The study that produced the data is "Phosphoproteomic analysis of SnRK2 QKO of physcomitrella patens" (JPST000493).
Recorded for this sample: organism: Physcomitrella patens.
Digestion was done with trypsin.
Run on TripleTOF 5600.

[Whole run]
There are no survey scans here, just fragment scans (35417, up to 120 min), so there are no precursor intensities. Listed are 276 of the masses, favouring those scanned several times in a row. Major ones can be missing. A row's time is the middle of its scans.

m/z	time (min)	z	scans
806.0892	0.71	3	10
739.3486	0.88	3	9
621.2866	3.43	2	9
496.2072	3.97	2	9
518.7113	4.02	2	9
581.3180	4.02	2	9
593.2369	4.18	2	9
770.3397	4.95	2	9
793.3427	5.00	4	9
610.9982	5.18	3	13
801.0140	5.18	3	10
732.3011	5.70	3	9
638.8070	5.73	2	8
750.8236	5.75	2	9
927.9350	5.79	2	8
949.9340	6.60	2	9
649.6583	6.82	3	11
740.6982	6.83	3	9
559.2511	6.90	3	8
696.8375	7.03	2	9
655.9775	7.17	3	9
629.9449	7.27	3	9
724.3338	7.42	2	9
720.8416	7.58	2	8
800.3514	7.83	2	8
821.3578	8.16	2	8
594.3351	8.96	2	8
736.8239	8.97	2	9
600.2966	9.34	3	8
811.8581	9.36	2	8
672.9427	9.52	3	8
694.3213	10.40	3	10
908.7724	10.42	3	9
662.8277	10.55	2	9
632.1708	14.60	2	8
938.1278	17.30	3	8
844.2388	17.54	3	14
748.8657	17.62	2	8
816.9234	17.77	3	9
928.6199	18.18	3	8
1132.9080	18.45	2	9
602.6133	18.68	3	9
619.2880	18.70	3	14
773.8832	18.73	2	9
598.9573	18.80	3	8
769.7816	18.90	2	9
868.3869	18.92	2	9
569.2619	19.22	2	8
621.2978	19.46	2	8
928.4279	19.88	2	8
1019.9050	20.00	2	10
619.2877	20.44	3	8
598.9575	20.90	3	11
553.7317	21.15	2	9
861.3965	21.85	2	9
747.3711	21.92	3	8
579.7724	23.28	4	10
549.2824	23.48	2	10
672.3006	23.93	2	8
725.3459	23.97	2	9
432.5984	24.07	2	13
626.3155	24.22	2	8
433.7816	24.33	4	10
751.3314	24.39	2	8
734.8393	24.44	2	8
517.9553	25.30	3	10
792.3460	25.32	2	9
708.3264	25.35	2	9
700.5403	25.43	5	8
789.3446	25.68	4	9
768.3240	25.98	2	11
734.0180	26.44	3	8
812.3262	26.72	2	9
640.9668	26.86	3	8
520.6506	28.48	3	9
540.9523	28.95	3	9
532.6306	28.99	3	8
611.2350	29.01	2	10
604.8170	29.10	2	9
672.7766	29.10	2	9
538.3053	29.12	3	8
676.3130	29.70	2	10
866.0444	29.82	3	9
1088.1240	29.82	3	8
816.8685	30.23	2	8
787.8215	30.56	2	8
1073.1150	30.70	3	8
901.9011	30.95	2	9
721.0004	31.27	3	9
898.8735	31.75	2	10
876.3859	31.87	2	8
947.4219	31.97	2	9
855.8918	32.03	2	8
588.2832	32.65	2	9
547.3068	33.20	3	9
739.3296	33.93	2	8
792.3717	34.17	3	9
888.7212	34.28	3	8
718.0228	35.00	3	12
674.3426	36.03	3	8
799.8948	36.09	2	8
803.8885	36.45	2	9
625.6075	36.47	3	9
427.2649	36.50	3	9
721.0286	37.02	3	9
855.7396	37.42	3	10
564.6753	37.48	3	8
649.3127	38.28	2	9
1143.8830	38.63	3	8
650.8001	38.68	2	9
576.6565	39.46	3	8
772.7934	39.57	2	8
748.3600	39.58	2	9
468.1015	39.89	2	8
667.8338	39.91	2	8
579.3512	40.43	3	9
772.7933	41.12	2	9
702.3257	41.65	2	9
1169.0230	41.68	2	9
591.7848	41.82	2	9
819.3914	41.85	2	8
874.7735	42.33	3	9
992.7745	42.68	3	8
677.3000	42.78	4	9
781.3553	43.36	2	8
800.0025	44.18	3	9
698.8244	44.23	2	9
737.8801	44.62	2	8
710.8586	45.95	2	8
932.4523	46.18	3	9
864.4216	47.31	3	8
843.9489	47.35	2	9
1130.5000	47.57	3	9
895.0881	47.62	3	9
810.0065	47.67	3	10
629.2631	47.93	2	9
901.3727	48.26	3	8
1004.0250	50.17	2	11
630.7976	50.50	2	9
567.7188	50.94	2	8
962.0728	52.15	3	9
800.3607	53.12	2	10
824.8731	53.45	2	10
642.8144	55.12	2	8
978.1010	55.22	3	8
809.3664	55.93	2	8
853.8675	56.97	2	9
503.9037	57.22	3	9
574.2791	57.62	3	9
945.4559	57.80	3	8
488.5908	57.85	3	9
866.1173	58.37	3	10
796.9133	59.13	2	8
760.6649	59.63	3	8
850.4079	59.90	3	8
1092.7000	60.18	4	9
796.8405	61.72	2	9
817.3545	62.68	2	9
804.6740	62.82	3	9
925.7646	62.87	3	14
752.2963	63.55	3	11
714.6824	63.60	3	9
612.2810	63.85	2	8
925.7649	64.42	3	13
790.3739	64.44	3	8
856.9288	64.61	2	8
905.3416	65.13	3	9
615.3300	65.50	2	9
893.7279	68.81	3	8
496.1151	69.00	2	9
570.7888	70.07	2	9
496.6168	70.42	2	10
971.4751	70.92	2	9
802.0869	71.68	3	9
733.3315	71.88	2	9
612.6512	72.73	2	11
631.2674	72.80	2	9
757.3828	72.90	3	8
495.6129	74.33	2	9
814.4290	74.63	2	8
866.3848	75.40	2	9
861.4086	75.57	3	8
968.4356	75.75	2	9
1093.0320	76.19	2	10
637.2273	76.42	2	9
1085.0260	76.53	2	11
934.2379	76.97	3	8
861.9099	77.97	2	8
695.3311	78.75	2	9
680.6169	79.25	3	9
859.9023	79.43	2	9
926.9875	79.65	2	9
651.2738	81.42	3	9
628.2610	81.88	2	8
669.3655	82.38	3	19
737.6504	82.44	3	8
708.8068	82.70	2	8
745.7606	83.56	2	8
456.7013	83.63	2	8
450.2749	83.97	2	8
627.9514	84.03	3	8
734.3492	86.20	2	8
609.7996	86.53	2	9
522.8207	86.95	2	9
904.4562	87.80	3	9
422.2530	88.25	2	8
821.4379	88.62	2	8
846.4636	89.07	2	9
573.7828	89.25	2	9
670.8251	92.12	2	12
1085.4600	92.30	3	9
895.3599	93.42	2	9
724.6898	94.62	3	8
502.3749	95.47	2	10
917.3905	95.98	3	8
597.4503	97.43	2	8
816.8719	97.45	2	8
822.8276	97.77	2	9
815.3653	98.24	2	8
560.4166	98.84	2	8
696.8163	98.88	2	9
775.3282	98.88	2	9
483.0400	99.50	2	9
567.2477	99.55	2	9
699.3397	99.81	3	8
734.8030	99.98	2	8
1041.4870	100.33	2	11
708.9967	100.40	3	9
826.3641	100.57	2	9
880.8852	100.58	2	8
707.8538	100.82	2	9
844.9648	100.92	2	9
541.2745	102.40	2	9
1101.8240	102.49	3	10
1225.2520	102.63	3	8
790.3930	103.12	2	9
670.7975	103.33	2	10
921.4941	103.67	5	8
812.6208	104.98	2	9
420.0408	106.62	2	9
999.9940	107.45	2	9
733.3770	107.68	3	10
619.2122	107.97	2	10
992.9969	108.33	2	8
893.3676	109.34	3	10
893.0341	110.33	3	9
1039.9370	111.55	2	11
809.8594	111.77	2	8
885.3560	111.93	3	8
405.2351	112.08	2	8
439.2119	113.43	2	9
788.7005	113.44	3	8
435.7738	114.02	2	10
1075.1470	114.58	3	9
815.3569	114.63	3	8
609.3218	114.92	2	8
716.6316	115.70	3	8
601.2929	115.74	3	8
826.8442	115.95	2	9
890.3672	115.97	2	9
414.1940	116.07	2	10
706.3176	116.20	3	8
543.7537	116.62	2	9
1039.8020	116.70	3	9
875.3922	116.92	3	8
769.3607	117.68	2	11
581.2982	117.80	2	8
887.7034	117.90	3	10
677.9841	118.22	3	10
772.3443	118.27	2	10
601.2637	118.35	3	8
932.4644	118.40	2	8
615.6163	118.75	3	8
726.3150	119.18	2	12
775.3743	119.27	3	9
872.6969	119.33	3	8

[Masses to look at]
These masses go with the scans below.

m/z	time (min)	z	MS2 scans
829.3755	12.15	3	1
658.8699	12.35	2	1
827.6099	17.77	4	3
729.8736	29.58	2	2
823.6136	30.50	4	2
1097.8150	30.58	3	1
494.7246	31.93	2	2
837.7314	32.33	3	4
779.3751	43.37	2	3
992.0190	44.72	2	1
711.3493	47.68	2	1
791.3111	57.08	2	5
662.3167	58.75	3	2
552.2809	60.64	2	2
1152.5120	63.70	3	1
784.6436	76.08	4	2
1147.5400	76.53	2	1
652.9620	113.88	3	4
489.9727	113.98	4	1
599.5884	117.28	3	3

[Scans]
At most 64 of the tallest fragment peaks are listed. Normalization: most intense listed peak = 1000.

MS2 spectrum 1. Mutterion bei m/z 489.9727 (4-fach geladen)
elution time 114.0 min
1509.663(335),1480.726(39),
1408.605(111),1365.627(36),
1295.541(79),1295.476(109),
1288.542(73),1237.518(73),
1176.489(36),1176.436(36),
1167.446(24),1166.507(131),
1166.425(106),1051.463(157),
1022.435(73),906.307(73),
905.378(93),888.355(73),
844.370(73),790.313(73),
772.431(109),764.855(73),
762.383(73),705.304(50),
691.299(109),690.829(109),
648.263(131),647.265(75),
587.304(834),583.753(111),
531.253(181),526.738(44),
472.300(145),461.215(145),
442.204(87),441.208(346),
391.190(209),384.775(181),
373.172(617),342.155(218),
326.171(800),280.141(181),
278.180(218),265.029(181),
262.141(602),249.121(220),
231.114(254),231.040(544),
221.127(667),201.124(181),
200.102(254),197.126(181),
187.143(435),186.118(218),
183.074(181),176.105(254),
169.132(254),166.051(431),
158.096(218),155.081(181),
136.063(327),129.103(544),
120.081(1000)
Top candidate: AQTFTIDC(+305.07)GKPVEDK
P(correct): 90%
Runners-up: n/a
Fragment ions: 120.081 = Imm-F | 129.103 = y1-H2O | 183.074 = b2-NH3 | 200.102 = b2 | 262.141 = y2 | 326.171 = int(PVE) | 373.172 = y3-H2O | 531.253 = b5-H2O | 587.304 = y5 | 648.263 = y9++ | 772.431 = y7 | 1167.446 = b8-H2O | 1295.541 = y9 | 1408.605 = y10 | 1509.663 = y11

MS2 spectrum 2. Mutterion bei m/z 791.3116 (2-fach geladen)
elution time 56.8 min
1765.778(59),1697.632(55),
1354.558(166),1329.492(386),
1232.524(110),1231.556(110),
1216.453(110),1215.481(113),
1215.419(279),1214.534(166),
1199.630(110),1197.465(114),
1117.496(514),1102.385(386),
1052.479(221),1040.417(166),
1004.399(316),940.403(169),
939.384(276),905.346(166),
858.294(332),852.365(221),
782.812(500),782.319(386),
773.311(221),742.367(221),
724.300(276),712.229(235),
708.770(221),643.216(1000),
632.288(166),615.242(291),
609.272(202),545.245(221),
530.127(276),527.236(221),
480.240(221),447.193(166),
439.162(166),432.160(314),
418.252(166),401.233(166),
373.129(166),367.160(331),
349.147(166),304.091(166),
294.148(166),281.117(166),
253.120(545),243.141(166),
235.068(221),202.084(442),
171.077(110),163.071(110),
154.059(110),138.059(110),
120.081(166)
Top candidate: SM(+15.99)S(+79.97)QLSQDEINSF
P(correct): 80%
Runners-up: S(+79.97)M(+15.99)SQLSQDEINSF (20%)
Too few site-determining ions to place the modification firmly.
Fragment ions (best match): 120.081 = Imm-F | 235.068 = b2 | 253.120 = y2 | 304.091 = b3-H3PO4 | 349.147 = y3-H2O | 367.160 = y3 | 373.129 = int(QDE) | 432.160 = b4-H3PO4 | 480.240 = y4 | 530.127 = b4 | 545.245 = b5-H3PO4 | 609.272 = y5 | 643.216 = b5 | 712.229 = b6-H2O | 724.300 = y6 | 782.319 = parent-H2O++ | 782.812 = parent-NH3++ | 852.365 = y7 | 858.294 = b7 | 939.384 = y8 | 1004.399 = b9-H3PO4 | 1052.479 = y9 | 1102.385 = b9 | 1117.496 = b10-H3PO4 | 1197.465 = b10-H2O | 1215.481 = b10 | 1329.492 = b11

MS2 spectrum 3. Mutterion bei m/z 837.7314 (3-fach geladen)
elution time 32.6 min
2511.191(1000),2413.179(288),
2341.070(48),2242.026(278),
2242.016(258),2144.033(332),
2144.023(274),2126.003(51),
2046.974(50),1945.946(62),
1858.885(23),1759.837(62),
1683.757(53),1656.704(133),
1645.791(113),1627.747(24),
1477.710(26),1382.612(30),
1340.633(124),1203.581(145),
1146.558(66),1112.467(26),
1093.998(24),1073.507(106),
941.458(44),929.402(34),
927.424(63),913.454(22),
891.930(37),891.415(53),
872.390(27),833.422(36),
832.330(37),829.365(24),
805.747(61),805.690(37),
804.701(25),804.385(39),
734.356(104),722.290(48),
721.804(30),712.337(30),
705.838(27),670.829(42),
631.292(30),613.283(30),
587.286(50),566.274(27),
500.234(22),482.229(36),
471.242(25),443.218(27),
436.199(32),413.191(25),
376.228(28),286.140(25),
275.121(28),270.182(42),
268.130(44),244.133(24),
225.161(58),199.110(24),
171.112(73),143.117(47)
Top candidate: GLVPTSVNPAHHGPSEVFGS(+79.97)QASR
P(correct): 50%
Runners-up: GLVPTSVNPAHHGPSEVFGSQAS(+79.97)R (50%)
Too few site-determining ions to place the modification firmly.
Fragment ions (best match): 143.117 = a2 | 171.112 = b2 | 268.130 = int(PTS-H2O) | 270.182 = b3 | 286.140 = int(PTS) | 500.234 = int(PAHHG) | 587.286 = y6-H3PO4 | 670.829 = y13-H3PO4++ | 734.356 = y7-H3PO4 | 832.330 = y7 | 833.422 = y8-H3PO4 | 872.390 = y16++ | 929.402 = y17++ | 1146.558 = y11-H3PO4 | 1203.581 = y12-H3PO4 | 1340.633 = y13-H3PO4 | 1477.710 = y14-H3PO4 | 1645.791 = y16-H3PO4 | 1759.837 = y17-H3PO4 | 1858.885 = y18-H3PO4 | 1945.946 = y19-H3PO4 | 2046.974 = y20-H3PO4 | 2144.023 = y21-H3PO4 | 2242.016 = y21 | 2341.070 = y22 | 2511.191 = parent

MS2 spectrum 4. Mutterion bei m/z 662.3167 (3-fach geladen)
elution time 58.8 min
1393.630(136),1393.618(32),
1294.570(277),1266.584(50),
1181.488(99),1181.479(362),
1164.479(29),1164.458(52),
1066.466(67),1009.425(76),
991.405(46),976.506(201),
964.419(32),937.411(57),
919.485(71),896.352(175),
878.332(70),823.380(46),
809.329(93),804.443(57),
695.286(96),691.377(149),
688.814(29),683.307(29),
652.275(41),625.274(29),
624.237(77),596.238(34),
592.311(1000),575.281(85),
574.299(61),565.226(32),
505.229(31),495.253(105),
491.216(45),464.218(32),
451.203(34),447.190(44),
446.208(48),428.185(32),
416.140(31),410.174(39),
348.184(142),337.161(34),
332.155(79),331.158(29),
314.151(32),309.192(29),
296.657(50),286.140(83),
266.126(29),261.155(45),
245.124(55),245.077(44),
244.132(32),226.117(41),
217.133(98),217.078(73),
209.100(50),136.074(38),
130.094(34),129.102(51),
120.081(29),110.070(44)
Top candidate: DENGAHANSLGDLVPFSNK
P(correct): 99%
Runners-up: n/a
Fragment ions: 110.070 = Imm-H | 120.081 = Imm-F | 129.102 = y1-H2O | 217.078 = a2 | 244.132 = y2-NH3 | 245.077 = b2 | 261.155 = y2 | 266.126 = int(GAH) | 286.140 = int(LGD) | 296.657 = y5++ | 331.158 = y3-NH3 | 337.161 = int(GAHA) | 348.184 = y3 | 416.140 = b4 | 495.253 = y4 | 505.229 = b10++ | 574.299 = y5-H2O | 575.281 = y5-NH3 | 592.311 = y5 | 596.238 = a6 | 624.237 = b6 | 688.814 = b14-NH3++ | 691.377 = y6 | 695.286 = b7 | 809.329 = b8 | 878.332 = b9-H2O | 896.352 = b9 | 919.485 = y8 | 976.506 = y9 | 991.405 = b10-H2O | 1009.425 = b10 | 1066.466 = b11 | 1164.458 = b12-NH3 | 1181.479 = b12 | 1294.570 = b13 | 1393.630 = b14

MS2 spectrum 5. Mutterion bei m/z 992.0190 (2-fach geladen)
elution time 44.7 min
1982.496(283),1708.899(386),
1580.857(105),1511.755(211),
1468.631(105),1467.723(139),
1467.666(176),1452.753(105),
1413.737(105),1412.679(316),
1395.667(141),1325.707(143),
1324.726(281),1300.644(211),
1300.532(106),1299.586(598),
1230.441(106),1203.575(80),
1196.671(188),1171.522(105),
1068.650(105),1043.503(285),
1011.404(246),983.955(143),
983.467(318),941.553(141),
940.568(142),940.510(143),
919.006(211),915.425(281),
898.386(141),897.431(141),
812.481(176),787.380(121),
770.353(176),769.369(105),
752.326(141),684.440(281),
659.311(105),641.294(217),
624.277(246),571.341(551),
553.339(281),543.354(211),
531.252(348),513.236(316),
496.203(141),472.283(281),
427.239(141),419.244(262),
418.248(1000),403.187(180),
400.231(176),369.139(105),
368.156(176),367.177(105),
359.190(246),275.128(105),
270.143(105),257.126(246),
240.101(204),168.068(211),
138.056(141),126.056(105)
Top candidate: SSLALVIQQQQQQQQQQ
P(correct): 99%
Runners-up: n/a
Fragment ions: 257.126 = y2-H2O | 270.143 = b3-H2O | 359.190 = b4 | 403.187 = y3 | 472.283 = b5 | 531.252 = y4 | 543.354 = a6 | 553.339 = b6-H2O | 571.341 = b6 | 659.311 = y5 | 684.440 = b7 | 770.353 = y6-NH3 | 787.380 = y6 | 812.481 = b8 | 898.386 = y7-NH3 | 915.425 = y7 | 1043.503 = y8 | 1171.522 = y9 | 1196.671 = b11 | 1299.586 = y10 | 1324.726 = b12 | 1395.667 = y11-NH3 | 1412.679 = y11 | 1452.753 = b13 | 1511.755 = y12 | 1580.857 = b14 | 1708.899 = b15

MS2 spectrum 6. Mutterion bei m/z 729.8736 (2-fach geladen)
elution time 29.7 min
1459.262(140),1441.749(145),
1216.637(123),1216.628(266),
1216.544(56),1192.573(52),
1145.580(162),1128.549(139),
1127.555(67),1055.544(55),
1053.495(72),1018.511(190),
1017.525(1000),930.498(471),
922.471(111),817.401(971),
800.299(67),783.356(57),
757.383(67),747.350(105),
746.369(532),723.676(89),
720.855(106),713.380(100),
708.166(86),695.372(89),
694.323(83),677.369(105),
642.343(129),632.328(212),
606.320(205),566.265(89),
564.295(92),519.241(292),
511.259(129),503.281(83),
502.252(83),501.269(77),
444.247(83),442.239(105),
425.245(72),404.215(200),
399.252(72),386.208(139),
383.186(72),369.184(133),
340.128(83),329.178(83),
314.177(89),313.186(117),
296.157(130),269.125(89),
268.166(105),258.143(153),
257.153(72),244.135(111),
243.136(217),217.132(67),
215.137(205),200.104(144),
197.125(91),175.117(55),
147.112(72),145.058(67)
Top candidate: ELAQSLANLDEQK
P(correct): 99%
Runners-up: n/a
Fragment ions: 147.112 = y1 | 200.104 = int(AQ) | 215.137 = a2 | 243.136 = b2 | 258.143 = y2-NH3 | 296.157 = b3-H2O | 313.186 = int(LAQ) | 314.177 = b3 | 386.208 = y3-H2O | 404.215 = y3 | 511.259 = b5-H2O | 519.241 = y4 | 564.295 = y10-H2O++ | 632.328 = y5 | 642.343 = b6 | 695.372 = b7-H2O | 713.380 = b7 | 746.369 = y6 | 817.401 = y7 | 930.498 = y8 | 1017.525 = y9 | 1055.544 = b10 | 1127.555 = y10-H2O | 1128.549 = y10-NH3 | 1145.580 = y10 | 1216.628 = y11

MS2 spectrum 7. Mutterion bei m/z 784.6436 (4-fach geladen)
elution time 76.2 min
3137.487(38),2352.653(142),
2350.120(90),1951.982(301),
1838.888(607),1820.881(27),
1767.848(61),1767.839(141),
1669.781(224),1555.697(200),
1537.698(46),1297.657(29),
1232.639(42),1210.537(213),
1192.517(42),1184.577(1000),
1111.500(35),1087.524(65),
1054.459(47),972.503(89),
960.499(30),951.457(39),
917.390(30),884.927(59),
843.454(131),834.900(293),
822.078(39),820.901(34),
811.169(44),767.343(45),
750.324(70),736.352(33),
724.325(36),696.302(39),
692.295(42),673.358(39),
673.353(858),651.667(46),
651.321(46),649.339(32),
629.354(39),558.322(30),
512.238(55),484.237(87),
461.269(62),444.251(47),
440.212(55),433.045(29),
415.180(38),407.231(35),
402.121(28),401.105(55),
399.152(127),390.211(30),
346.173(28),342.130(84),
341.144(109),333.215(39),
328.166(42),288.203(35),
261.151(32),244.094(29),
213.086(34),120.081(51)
Top candidate: EAQQGEHHHGVPTFLVALPDEGIPDQVSK
P(correct): 99%
Runners-up: n/a
Fragment ions: 120.081 = Imm-F | 213.086 = int(PD) | 244.094 = int(DQ) | 328.166 = int(PTF-H2O) | 333.215 = y3 | 341.144 = int(PDQ) | 342.130 = int(PDE) | 346.173 = int(PTF) | 399.152 = int(PDEG) | 415.180 = int(DEGI) | 440.212 = int(PDQV) | 444.251 = y4-NH3 | 461.269 = y4 | 512.238 = int(PDEGI) | 649.339 = y12++ | 651.321 = b18+++ | 673.353 = y6 | 696.302 = b13-NH3++ | 834.900 = b15++ | 843.454 = y8 | 917.390 = b8 | 972.503 = y9 | 1054.459 = b9 | 1087.524 = y10 | 1184.577 = y11 | 1192.517 = b11-H2O | 1210.537 = b11 | 1297.657 = y12 | 1537.698 = b14-H2O | 1555.697 = b14 | 1767.848 = b16 | 1820.881 = b17-H2O | 1838.888 = b17 | 1951.982 = b18 | 2350.120 = b22

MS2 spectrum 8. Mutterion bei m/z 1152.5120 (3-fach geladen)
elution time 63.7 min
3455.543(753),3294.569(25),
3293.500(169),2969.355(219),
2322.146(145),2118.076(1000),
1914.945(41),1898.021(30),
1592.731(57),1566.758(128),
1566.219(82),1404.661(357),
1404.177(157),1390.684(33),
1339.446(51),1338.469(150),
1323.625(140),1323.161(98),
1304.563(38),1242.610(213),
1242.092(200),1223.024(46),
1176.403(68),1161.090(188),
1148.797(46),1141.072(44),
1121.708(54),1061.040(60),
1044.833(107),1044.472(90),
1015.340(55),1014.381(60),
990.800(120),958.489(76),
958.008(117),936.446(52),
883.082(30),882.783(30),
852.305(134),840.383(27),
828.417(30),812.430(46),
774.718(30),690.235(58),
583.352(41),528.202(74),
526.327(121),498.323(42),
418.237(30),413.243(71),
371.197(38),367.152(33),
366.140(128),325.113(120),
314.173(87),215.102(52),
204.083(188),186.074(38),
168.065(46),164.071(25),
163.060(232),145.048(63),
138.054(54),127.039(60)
Top candidate: DVVVLGASN(+1540.53)FTEVVNSHK
P(correct): 90%
Runners-up: n/a
Fragment ions: 138.054 = HexNAc fragment | 168.065 = HexNAc-2H2O | 186.074 = HexNAc-H2O | 215.102 = b2 | 314.173 = b3 | 366.140 = HexHexNAc | 413.243 = b4 | 526.327 = b5 | 528.202 = Hex2HexNAc | 583.352 = b6 | 812.430 = y7 | 828.417 = Y3+++ | 936.446 = Y5+++ | 958.008 = Y0++ | 1161.090 = Y2++ | 1404.177 = Y5++ | 2118.076 = Y1 | 3455.543 = parent

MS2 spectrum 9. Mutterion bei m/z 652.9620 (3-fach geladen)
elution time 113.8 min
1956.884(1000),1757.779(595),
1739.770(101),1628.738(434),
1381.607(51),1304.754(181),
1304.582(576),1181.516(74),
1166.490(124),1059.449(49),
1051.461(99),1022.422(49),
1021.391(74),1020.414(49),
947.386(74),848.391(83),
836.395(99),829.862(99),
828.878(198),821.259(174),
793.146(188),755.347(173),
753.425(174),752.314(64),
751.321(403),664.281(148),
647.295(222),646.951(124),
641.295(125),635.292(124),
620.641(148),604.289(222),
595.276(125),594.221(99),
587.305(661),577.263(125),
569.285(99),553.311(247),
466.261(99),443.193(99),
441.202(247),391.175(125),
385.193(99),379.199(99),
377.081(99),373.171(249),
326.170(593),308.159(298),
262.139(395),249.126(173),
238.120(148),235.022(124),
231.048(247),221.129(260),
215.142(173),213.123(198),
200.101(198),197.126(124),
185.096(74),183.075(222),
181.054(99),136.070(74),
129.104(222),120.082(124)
Top candidate: AQTFTIDC(+305.07)GKPVEDK
P(correct): 30%
Runners-up: something unlisted (70%)
Fragment ions: 120.082 = Imm-F | 129.104 = y1-H2O | 183.075 = b2-NH3 | 200.101 = b2 | 262.139 = y2 | 308.159 = int(PVE-H2O) | 326.170 = int(PVE) | 373.171 = y3-H2O | 391.175 = y3 | 569.285 = y5-H2O | 587.305 = y5 | 646.951 = parent-H2O+++ | 647.295 = parent-NH3+++ | 828.878 = y12++ | 1739.770 = y13-H2O | 1757.779 = y13

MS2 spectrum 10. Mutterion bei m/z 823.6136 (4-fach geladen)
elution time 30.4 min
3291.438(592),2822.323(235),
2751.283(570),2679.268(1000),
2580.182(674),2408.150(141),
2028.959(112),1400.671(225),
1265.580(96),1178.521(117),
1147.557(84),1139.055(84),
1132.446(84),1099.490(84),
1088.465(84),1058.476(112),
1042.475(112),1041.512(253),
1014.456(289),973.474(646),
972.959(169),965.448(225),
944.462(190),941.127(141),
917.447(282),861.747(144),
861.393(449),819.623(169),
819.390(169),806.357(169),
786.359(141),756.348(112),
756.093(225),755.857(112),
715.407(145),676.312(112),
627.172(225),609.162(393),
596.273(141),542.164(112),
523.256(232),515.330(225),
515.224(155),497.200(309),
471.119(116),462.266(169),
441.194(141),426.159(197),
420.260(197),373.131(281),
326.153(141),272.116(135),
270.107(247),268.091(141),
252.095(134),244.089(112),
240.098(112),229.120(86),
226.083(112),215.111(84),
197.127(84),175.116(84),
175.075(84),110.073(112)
Top candidate: SSS(+79.97)EAAVGDNPDHGMISRPSQDEEAEAIVGR
P(correct): 65%
Runners-up: S(+79.97)SSEAAVGDNPDHGMISRPSQDEEAEAIVGR (15%); SS(+79.97)SEAAVGDNPDHGMISRPSQDEEAEAIVGR (10%)
Too few site-determining ions to place the modification firmly.
Fragment ions (best match): 110.073 = Imm-H | 175.075 = b2 | 175.116 = y1 | 215.111 = y2-NH3 | 244.089 = b3-H3PO4 | 373.131 = b4-H3PO4 | 471.119 = b4 | 515.330 = y5 | 715.407 = y7 | 917.447 = y26+++ | 941.127 = y27+++ | 944.462 = y17++ | 972.959 = y18++ | 1041.512 = y19++ | 1139.055 = y21-NH3++ | 1147.557 = y21++ | 1400.671 = y13 | 2408.150 = y22 | 2580.182 = y24 | 2679.268 = y25 | 3291.438 = parent

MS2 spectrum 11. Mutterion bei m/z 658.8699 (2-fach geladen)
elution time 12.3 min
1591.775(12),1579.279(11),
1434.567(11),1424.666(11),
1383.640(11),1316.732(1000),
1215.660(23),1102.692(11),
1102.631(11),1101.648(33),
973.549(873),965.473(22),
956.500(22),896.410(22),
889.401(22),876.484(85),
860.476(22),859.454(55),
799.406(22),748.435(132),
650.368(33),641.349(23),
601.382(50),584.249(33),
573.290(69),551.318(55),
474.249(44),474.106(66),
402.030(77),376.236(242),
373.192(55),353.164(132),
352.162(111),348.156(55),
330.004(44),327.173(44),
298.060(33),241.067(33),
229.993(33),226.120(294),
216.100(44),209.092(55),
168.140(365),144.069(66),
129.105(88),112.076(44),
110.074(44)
Top candidate: TNKPQFAEIIR
P(correct): 65%
Runners-up: something unlisted (35%)
Fragment ions: 216.100 = b2 | 348.156 = int(FAE) | 551.318 = y9++ | 650.368 = parent-NH3++ | 748.435 = y6 | 859.454 = y7-NH3 | 876.484 = y7 | 973.549 = y8 | 1101.648 = y9 | 1316.732 = parent

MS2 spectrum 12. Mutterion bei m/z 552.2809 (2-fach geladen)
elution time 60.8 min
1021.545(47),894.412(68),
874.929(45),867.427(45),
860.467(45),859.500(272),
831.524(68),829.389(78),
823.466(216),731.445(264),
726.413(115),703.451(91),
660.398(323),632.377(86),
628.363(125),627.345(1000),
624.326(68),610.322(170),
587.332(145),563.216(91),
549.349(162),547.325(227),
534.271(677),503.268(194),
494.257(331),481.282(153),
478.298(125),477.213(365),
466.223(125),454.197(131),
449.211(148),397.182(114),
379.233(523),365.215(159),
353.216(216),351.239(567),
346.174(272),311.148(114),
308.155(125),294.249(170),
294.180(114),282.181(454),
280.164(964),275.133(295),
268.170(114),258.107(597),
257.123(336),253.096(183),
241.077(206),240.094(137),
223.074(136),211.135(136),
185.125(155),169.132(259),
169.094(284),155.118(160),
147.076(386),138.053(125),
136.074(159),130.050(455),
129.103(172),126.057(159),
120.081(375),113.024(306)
Top candidate: S(+79.97)LPVPALAQQ
P(correct): 99%
Runners-up: n/a
Fragment ions: 130.050 = y1-NH3 | 147.076 = y1 | 253.096 = a2 | 257.123 = y2-H2O | 258.107 = y2-NH3 | 275.133 = y2 | 280.164 = b3-H3PO4 | 282.181 = int(PAL) | 294.180 = int(PVP) | 346.174 = y3 | 353.216 = int(PALA) | 365.215 = int(PVPA) | 379.233 = b4-H3PO4 | 477.213 = b4 | 547.325 = b6-H3PO4 | 610.322 = y6-NH3 | 627.345 = y6 | 726.413 = y7 | 731.445 = b8-H3PO4 | 823.466 = y8 | 859.500 = b9-H3PO4

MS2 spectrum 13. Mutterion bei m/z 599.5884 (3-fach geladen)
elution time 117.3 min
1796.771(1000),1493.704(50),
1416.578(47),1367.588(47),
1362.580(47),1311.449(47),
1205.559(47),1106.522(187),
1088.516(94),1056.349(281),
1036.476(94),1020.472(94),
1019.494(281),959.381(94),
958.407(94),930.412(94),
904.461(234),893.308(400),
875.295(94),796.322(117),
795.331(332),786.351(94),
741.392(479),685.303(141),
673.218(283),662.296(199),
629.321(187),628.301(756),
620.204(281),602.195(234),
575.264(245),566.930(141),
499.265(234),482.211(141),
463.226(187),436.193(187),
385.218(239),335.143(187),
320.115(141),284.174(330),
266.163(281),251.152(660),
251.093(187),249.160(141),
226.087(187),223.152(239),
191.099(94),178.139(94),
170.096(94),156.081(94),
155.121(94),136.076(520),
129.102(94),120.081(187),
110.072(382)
Top candidate: HLS(+79.97)DSASDYLENTHK
P(correct): 80%
Runners-up: HLSDS(+79.97)ASDYLENTHK (15%)
Too few site-determining ions to place the modification firmly.
Fragment ions (best match): 110.072 = Imm-H | 129.102 = y1-H2O | 136.076 = Imm-Y | 223.152 = a2 | 251.152 = b2 | 266.163 = y2-H2O | 284.174 = y2 | 385.218 = y3 | 499.265 = y4 | 566.930 = parent-H3PO4+++ | 602.195 = b5-H2O | 620.204 = b5 | 628.301 = y5 | 741.392 = y6 | 795.331 = b8-H3PO4 | 875.295 = b8-H2O | 893.308 = b8 | 904.461 = y7 | 958.407 = b9-H3PO4 | 1019.494 = y8 | 1056.349 = b9 | 1088.516 = y9-H2O | 1106.522 = y9 | 1362.580 = y12-NH3

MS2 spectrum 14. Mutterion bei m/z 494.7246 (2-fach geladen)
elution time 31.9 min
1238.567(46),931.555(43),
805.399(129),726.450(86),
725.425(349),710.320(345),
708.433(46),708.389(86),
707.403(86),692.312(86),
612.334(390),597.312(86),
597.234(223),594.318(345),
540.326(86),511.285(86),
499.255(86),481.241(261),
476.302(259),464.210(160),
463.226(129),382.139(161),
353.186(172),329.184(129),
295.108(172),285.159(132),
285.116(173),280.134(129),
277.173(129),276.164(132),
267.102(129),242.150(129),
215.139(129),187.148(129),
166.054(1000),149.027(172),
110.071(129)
Top candidate: TLS(+79.97)SQLIM(+15.99)
P(correct): 35%
Runners-up: T(+79.97)LSSQLIM(+15.99) (30%); TLSS(+79.97)QLIM(+15.99) (30%)
Too few site-determining ions to place the modification firmly.
Fragment ions (best match): 166.054 = y1 | 215.139 = b2 | 242.150 = int(QL) | 329.184 = int(SQL) | 382.139 = b3 | 499.255 = b5-H3PO4 | 597.234 = b5 | 612.334 = b6-H3PO4 | 692.312 = b6-H2O | 710.320 = b6 | 725.425 = b7-H3PO4 | 805.399 = b7-H2O

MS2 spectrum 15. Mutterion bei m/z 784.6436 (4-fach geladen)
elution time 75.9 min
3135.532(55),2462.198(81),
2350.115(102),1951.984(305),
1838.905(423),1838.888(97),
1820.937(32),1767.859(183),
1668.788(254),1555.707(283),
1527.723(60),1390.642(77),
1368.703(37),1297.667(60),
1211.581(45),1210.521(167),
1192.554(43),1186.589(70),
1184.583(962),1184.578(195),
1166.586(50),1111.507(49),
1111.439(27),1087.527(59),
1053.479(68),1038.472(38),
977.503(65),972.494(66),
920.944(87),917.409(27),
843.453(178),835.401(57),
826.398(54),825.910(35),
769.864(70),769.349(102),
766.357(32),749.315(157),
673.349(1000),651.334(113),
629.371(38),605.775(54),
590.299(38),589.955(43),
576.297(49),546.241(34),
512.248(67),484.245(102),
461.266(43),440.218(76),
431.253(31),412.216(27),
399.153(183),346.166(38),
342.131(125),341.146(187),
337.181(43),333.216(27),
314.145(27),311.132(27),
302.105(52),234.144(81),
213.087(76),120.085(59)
The same precursor as scan 7 and at about the same time. Shared peaks include scan 7's y3, y4, y6, y8, y9, y10, y11 and y12.
Top candidate: EAQQGEHHHGVPTFLVALPDEGIPDQVSK
P(correct): 99%
Runners-up: n/a
Fragment ions: 213.087 = int(PD) | 234.144 = y2 | 311.132 = b3-H2O | 314.145 = int(QQG) | 333.216 = y3 | 337.181 = y6++ | 341.146 = int(PDQ) | 342.131 = int(PDE) | 399.153 = int(PDEG) | 461.266 = y4 | 576.297 = y5 | 589.955 = b16+++ | 605.775 = b11++ | 651.334 = b18+++ | 673.349 = y6 | 769.349 = b14-H2O++ | 826.398 = b15-NH3++ | 843.453 = y8 | 972.494 = y9 | 1087.527 = y10 | 1166.586 = y11-H2O | 1184.578 = y11 | 1210.521 = b11 | 1297.667 = y12 | 1368.703 = y13 | 1390.642 = b13-H2O | 1555.707 = b14 | 1668.788 = b15 | 1767.859 = b16 | 1838.888 = b17 | 1951.984 = b18 | 2350.115 = b22 | 3135.532 = parent

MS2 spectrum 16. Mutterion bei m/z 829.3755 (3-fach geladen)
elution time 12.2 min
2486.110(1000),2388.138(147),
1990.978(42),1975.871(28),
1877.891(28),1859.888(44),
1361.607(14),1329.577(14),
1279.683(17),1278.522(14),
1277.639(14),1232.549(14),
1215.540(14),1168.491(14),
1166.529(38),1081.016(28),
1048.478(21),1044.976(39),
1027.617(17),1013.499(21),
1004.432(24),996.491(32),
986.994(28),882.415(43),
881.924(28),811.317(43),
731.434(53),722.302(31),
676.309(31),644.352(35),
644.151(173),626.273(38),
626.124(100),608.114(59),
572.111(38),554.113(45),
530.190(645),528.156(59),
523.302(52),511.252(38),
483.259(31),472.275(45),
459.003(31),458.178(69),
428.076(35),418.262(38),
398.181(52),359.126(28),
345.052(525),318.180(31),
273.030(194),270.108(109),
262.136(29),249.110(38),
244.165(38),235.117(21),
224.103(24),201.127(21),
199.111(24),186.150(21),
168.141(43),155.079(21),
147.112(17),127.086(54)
Top candidate: GPDGALDENDFT(+79.97)ETSTKRPLDK
P(correct): 65%
Runners-up: GPDGALDENDFTETS(+79.97)TKRPLDK (10%); GPDGALDENDFTETST(+79.97)KRPLDK (5%); GPDGALDENDFTET(+79.97)STKRPLDK (5%)
Too few site-determining ions to place the modification firmly.
Fragment ions (best match): 127.086 = a2 | 147.112 = y1 | 155.079 = b2 | 262.136 = y2 | 270.108 = b3 | 472.275 = y4 | 483.259 = a6 | 511.252 = b6 | 523.302 = y9++ | 626.273 = b7 | 881.924 = y15-H3PO4++ | 1044.976 = y17++ | 1166.529 = y20++ | 1877.891 = y16-H3PO4 | 1975.871 = y16 | 1990.978 = y17-H3PO4 | 2486.110 = parent

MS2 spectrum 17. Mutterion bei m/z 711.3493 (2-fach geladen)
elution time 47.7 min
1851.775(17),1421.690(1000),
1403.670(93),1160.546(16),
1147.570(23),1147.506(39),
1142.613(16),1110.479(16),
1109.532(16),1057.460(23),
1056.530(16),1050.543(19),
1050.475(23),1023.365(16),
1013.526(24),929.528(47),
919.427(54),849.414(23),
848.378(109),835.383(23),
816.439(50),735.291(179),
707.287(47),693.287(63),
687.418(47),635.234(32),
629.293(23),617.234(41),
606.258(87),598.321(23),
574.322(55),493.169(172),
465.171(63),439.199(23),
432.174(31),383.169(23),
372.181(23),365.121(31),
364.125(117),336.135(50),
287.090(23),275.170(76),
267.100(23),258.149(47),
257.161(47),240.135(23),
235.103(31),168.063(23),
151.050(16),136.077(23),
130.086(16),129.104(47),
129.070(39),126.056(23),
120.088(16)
Top candidate: (-17.03)-QDHELELALDQK
P(correct): 99%
Runners-up: n/a
Fragment ions: 129.104 = y1-H2O | 130.086 = y1-NH3 | 257.161 = y2-H2O | 258.149 = y2-NH3 | 275.170 = y2 | 336.135 = a3 | 364.125 = b3 | 372.181 = y3-H2O | 465.171 = a4 | 493.169 = b4 | 574.322 = y5 | 598.321 = y10++ | 606.258 = b5 | 629.293 = b11-H2O++ | 735.291 = b6 | 816.439 = y7 | 848.378 = b7 | 919.427 = b8 | 929.528 = y8 | 1147.506 = b10 | 1421.690 = parent

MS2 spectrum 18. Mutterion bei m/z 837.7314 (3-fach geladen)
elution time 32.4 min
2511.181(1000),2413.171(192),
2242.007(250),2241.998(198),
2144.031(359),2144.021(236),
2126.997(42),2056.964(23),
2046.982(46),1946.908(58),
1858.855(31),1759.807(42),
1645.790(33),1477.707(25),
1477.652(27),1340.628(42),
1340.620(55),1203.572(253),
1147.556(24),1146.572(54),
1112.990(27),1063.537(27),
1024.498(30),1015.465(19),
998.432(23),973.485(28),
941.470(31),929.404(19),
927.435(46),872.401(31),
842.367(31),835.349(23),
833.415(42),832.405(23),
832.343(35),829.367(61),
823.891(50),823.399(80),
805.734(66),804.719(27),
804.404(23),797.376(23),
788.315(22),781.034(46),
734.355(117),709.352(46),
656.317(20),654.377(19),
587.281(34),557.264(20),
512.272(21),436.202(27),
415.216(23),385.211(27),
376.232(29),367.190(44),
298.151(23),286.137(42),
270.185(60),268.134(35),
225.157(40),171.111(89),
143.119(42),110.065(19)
Top candidate: GLVPTSVNPAHHGPSEVFGS(+79.97)QASR
P(correct): 50%
Runners-up: GLVPTSVNPAHHGPSEVFGSQAS(+79.97)R (50%)
Too few site-determining ions to place the modification firmly.
Fragment ions (best match): 143.119 = a2 | 171.111 = b2 | 270.185 = b3 | 286.137 = int(PTS) | 385.211 = int(VPTS) | 587.281 = y6-H3PO4 | 654.377 = b7 | 734.355 = y7-H3PO4 | 781.034 = y22+++ | 823.399 = y16-H3PO4++ | 832.343 = y7 | 833.415 = y8-H3PO4 | 929.404 = y17++ | 973.485 = y19-H3PO4++ | 1112.990 = y21-NH3++ | 1146.572 = y11-H3PO4 | 1203.572 = y12-H3PO4 | 1340.628 = y13-H3PO4 | 1477.707 = y14-H3PO4 | 1645.790 = y16-H3PO4 | 1759.807 = y17-H3PO4 | 2046.982 = y20-H3PO4 | 2144.031 = y21-H3PO4 | 2242.007 = y21 | 2511.181 = parent

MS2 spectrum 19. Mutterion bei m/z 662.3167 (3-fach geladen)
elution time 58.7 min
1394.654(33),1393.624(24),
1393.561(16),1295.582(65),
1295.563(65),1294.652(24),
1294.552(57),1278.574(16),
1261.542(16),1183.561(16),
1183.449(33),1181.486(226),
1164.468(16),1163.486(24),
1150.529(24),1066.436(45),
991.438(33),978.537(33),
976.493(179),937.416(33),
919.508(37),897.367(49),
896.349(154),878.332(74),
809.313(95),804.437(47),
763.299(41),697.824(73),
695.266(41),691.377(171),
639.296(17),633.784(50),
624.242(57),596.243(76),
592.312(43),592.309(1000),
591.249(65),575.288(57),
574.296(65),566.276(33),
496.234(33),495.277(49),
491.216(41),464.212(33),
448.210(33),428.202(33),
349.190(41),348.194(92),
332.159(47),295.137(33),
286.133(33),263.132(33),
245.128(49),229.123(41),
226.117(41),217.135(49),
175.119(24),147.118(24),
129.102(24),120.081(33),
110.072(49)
The same precursor as scan 4 and at about the same time. Shared peaks include that scan's b8, b9, b12, b13, b14, y5, y6 and y9.
Top candidate: DENGAHANSLGDLVPFSNK
P(correct): 99%
Runners-up: n/a
Fragment ions: 110.072 = Imm-H | 120.081 = Imm-F | 129.102 = y1-H2O | 217.135 = int(PF-CO) | 245.128 = int(PF) | 332.159 = int(PFS) | 348.194 = y3 | 574.296 = y5-H2O | 575.288 = y5-NH3 | 591.249 = b12++ | 592.309 = y5 | 596.243 = a6 | 624.242 = b6 | 691.377 = y6 | 695.266 = b7 | 809.313 = b8 | 878.332 = b9-H2O | 896.349 = b9 | 976.493 = y9 | 991.438 = b10-H2O | 1066.436 = b11 | 1163.486 = b12-H2O | 1164.468 = b12-NH3 | 1181.486 = b12 | 1294.552 = b13 | 1295.563 = b13 isotope | 1393.624 = b14

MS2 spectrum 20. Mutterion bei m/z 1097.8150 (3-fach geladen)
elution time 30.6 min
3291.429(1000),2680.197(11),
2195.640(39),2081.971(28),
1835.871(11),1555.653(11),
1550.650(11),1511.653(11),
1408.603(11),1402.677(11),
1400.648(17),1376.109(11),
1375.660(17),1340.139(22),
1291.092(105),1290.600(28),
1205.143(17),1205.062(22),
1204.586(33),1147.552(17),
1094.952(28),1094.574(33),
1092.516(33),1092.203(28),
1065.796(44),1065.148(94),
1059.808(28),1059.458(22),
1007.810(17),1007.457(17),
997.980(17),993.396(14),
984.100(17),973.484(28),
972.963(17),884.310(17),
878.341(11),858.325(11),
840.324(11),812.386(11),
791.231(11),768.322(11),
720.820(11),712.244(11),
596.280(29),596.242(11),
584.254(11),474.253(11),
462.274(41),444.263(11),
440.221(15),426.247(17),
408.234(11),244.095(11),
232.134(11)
Top candidate: S(+79.97)SSEAAVGDNPDHGMISRPSQDEEAEAIVGR
P(correct): 40%
Runners-up: SSS(+79.97)EAAVGDNPDHGMISRPSQDEEAEAIVGR (30%); SS(+79.97)SEAAVGDNPDHGMISRPSQDEEAEAIVGR (20%)
Too few site-determining ions to place the modification firmly.
Fragment ions (best match): 244.095 = b3-H3PO4 | 712.244 = b7 | 884.310 = b9 | 972.963 = y18++ | 973.484 = y9 | 1065.148 = parent-H3PO4+++ | 1147.552 = y21++ | 1204.586 = y22++ | 1290.600 = y24++ | 1340.139 = y25++ | 1375.660 = y26++ | 1400.648 = y13 | 1402.677 = y27-NH3++ | 1550.650 = b16-H3PO4 | 2081.971 = y19 | 3291.429 = parent

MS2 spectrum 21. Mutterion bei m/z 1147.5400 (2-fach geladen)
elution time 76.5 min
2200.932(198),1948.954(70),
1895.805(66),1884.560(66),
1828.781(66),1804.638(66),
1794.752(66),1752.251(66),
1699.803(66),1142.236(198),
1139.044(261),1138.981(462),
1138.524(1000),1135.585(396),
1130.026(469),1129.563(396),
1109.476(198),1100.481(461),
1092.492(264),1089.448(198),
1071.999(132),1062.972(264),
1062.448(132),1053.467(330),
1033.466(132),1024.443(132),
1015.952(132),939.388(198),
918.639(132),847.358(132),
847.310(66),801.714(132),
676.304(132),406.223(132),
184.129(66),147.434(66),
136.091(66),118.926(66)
Top candidate: no reliable match

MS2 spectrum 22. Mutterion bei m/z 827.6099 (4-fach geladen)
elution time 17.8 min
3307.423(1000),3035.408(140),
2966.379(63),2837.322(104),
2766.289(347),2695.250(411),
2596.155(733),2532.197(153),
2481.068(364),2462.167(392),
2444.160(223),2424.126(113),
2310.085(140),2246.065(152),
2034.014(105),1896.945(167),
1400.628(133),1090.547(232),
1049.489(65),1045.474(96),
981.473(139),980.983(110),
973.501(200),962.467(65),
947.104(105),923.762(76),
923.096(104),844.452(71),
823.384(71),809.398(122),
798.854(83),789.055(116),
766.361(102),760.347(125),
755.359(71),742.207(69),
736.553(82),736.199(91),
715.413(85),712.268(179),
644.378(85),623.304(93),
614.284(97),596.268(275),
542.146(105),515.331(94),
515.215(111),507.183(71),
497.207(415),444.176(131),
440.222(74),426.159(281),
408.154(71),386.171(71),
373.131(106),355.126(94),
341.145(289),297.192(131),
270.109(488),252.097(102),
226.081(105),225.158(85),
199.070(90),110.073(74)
Top candidate: S(+79.97)SSEAAVGDNPDHGM(+15.99)ISRPSQDEEAEAIVGR
P(correct): 55%
Runners-up: SS(+79.97)SEAAVGDNPDHGM(+15.99)ISRPSQDEEAEAIVGR (15%); SSS(+79.97)EAAVGDNPDHGM(+15.99)ISRPSQDEEAEAIVGR (15%)
Too few site-determining ions to place the modification firmly.
Fragment ions (best match): 110.073 = Imm-H | 373.131 = b4-H3PO4 | 386.171 = int(VGDN) | 444.176 = b5-H3PO4 | 515.215 = b6-H3PO4 | 515.331 = y5 | 542.146 = b5 | 614.284 = b7-H3PO4 | 644.378 = y6 | 712.268 = b7 | 715.413 = y7 | 844.452 = y8 | 973.501 = y9 | 980.983 = y18++ | 1049.489 = y19++ | 1896.945 = y18-CH4SO | 2034.014 = y19-CH4SO | 2310.085 = y21 | 2424.126 = y22 | 2596.155 = y24 | 2695.250 = y25 | 2766.289 = y26 | 2837.322 = y27 | 2966.379 = y28 | 3035.408 = y29-H2O | 3307.423 = parent

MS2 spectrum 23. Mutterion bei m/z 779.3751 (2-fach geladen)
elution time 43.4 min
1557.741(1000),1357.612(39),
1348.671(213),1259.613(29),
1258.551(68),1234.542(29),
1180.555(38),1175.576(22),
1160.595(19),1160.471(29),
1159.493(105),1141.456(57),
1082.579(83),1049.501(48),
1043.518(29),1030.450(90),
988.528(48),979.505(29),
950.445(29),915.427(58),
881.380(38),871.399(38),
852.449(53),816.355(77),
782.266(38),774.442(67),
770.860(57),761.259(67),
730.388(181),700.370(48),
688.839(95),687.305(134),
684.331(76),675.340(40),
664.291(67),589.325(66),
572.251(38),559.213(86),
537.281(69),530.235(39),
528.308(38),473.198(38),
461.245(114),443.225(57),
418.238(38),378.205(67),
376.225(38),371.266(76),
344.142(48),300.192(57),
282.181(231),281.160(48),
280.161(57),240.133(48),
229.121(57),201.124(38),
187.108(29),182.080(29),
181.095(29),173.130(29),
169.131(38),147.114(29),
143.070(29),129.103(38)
Top candidate: ISVVEDVEKT(+79.97)PVY
P(correct): 99%
Runners-up: n/a
Fragment ions: 173.130 = a2 | 182.080 = y1 | 201.124 = b2 | 282.181 = b3-H2O | 300.192 = b3 | 378.205 = y3 | 461.245 = y4-H3PO4 | 528.308 = b5 | 559.213 = y4 | 589.325 = y5-H3PO4 | 687.305 = y5 | 688.839 = b12++ | 730.388 = parent-H3PO4++ | 770.860 = parent-NH3++ | 816.355 = y6 | 915.427 = y7 | 1030.450 = y8 | 1082.579 = b10-H3PO4 | 1159.493 = y9 | 1160.595 = y10-H3PO4 | 1180.555 = b10 | 1258.551 = y10 | 1259.613 = b11-H2O | 1357.612 = y11 | 1557.741 = parent

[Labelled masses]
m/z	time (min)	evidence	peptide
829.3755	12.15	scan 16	GPDGALDENDFT(+79.97)ETSTKRPLDK (site uncertain)
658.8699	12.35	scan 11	TNKPQFAEIIR (uncertain)
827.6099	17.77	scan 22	S(+79.97)SSEAAVGDNPDHGM(+15.99)ISRPSQDEEAEAIVGR (site uncertain)
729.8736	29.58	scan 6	ELAQSLANLDEQK
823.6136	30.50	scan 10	SSS(+79.97)EAAVGDNPDHGMISRPSQDEEAEAIVGR (site uncertain)
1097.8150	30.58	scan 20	S(+79.97)SSEAAVGDNPDHGMISRPSQDEEAEAIVGR (site uncertain)
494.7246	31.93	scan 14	TLS(+79.97)SQLIM(+15.99) (site uncertain)
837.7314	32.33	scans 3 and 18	GLVPTSVNPAHHGPSEVFGS(+79.97)QASR (site uncertain)
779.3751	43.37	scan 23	ISVVEDVEKT(+79.97)PVY
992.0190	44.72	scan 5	SSLALVIQQQQQQQQQQ
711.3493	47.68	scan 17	(-17.03)-QDHELELALDQK
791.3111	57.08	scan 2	SM(+15.99)S(+79.97)QLSQDEINSF (site uncertain)
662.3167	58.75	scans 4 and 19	DENGAHANSLGDLVPFSNK
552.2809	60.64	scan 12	S(+79.97)LPVPALAQQ
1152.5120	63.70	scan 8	DVVVLGASN(+1540.53)FTEVVNSHK
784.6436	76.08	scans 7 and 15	EAQQGEHHHGVPTFLVALPDEGIPDQVSK
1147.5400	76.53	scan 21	not assigned
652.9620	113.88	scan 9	AQTFTIDC(+305.07)GKPVEDK (only a guess)
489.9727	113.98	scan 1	AQTFTIDC(+305.07)GKPVEDK
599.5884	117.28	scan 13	HLS(+79.97)DSASDYLENTHK (site uncertain)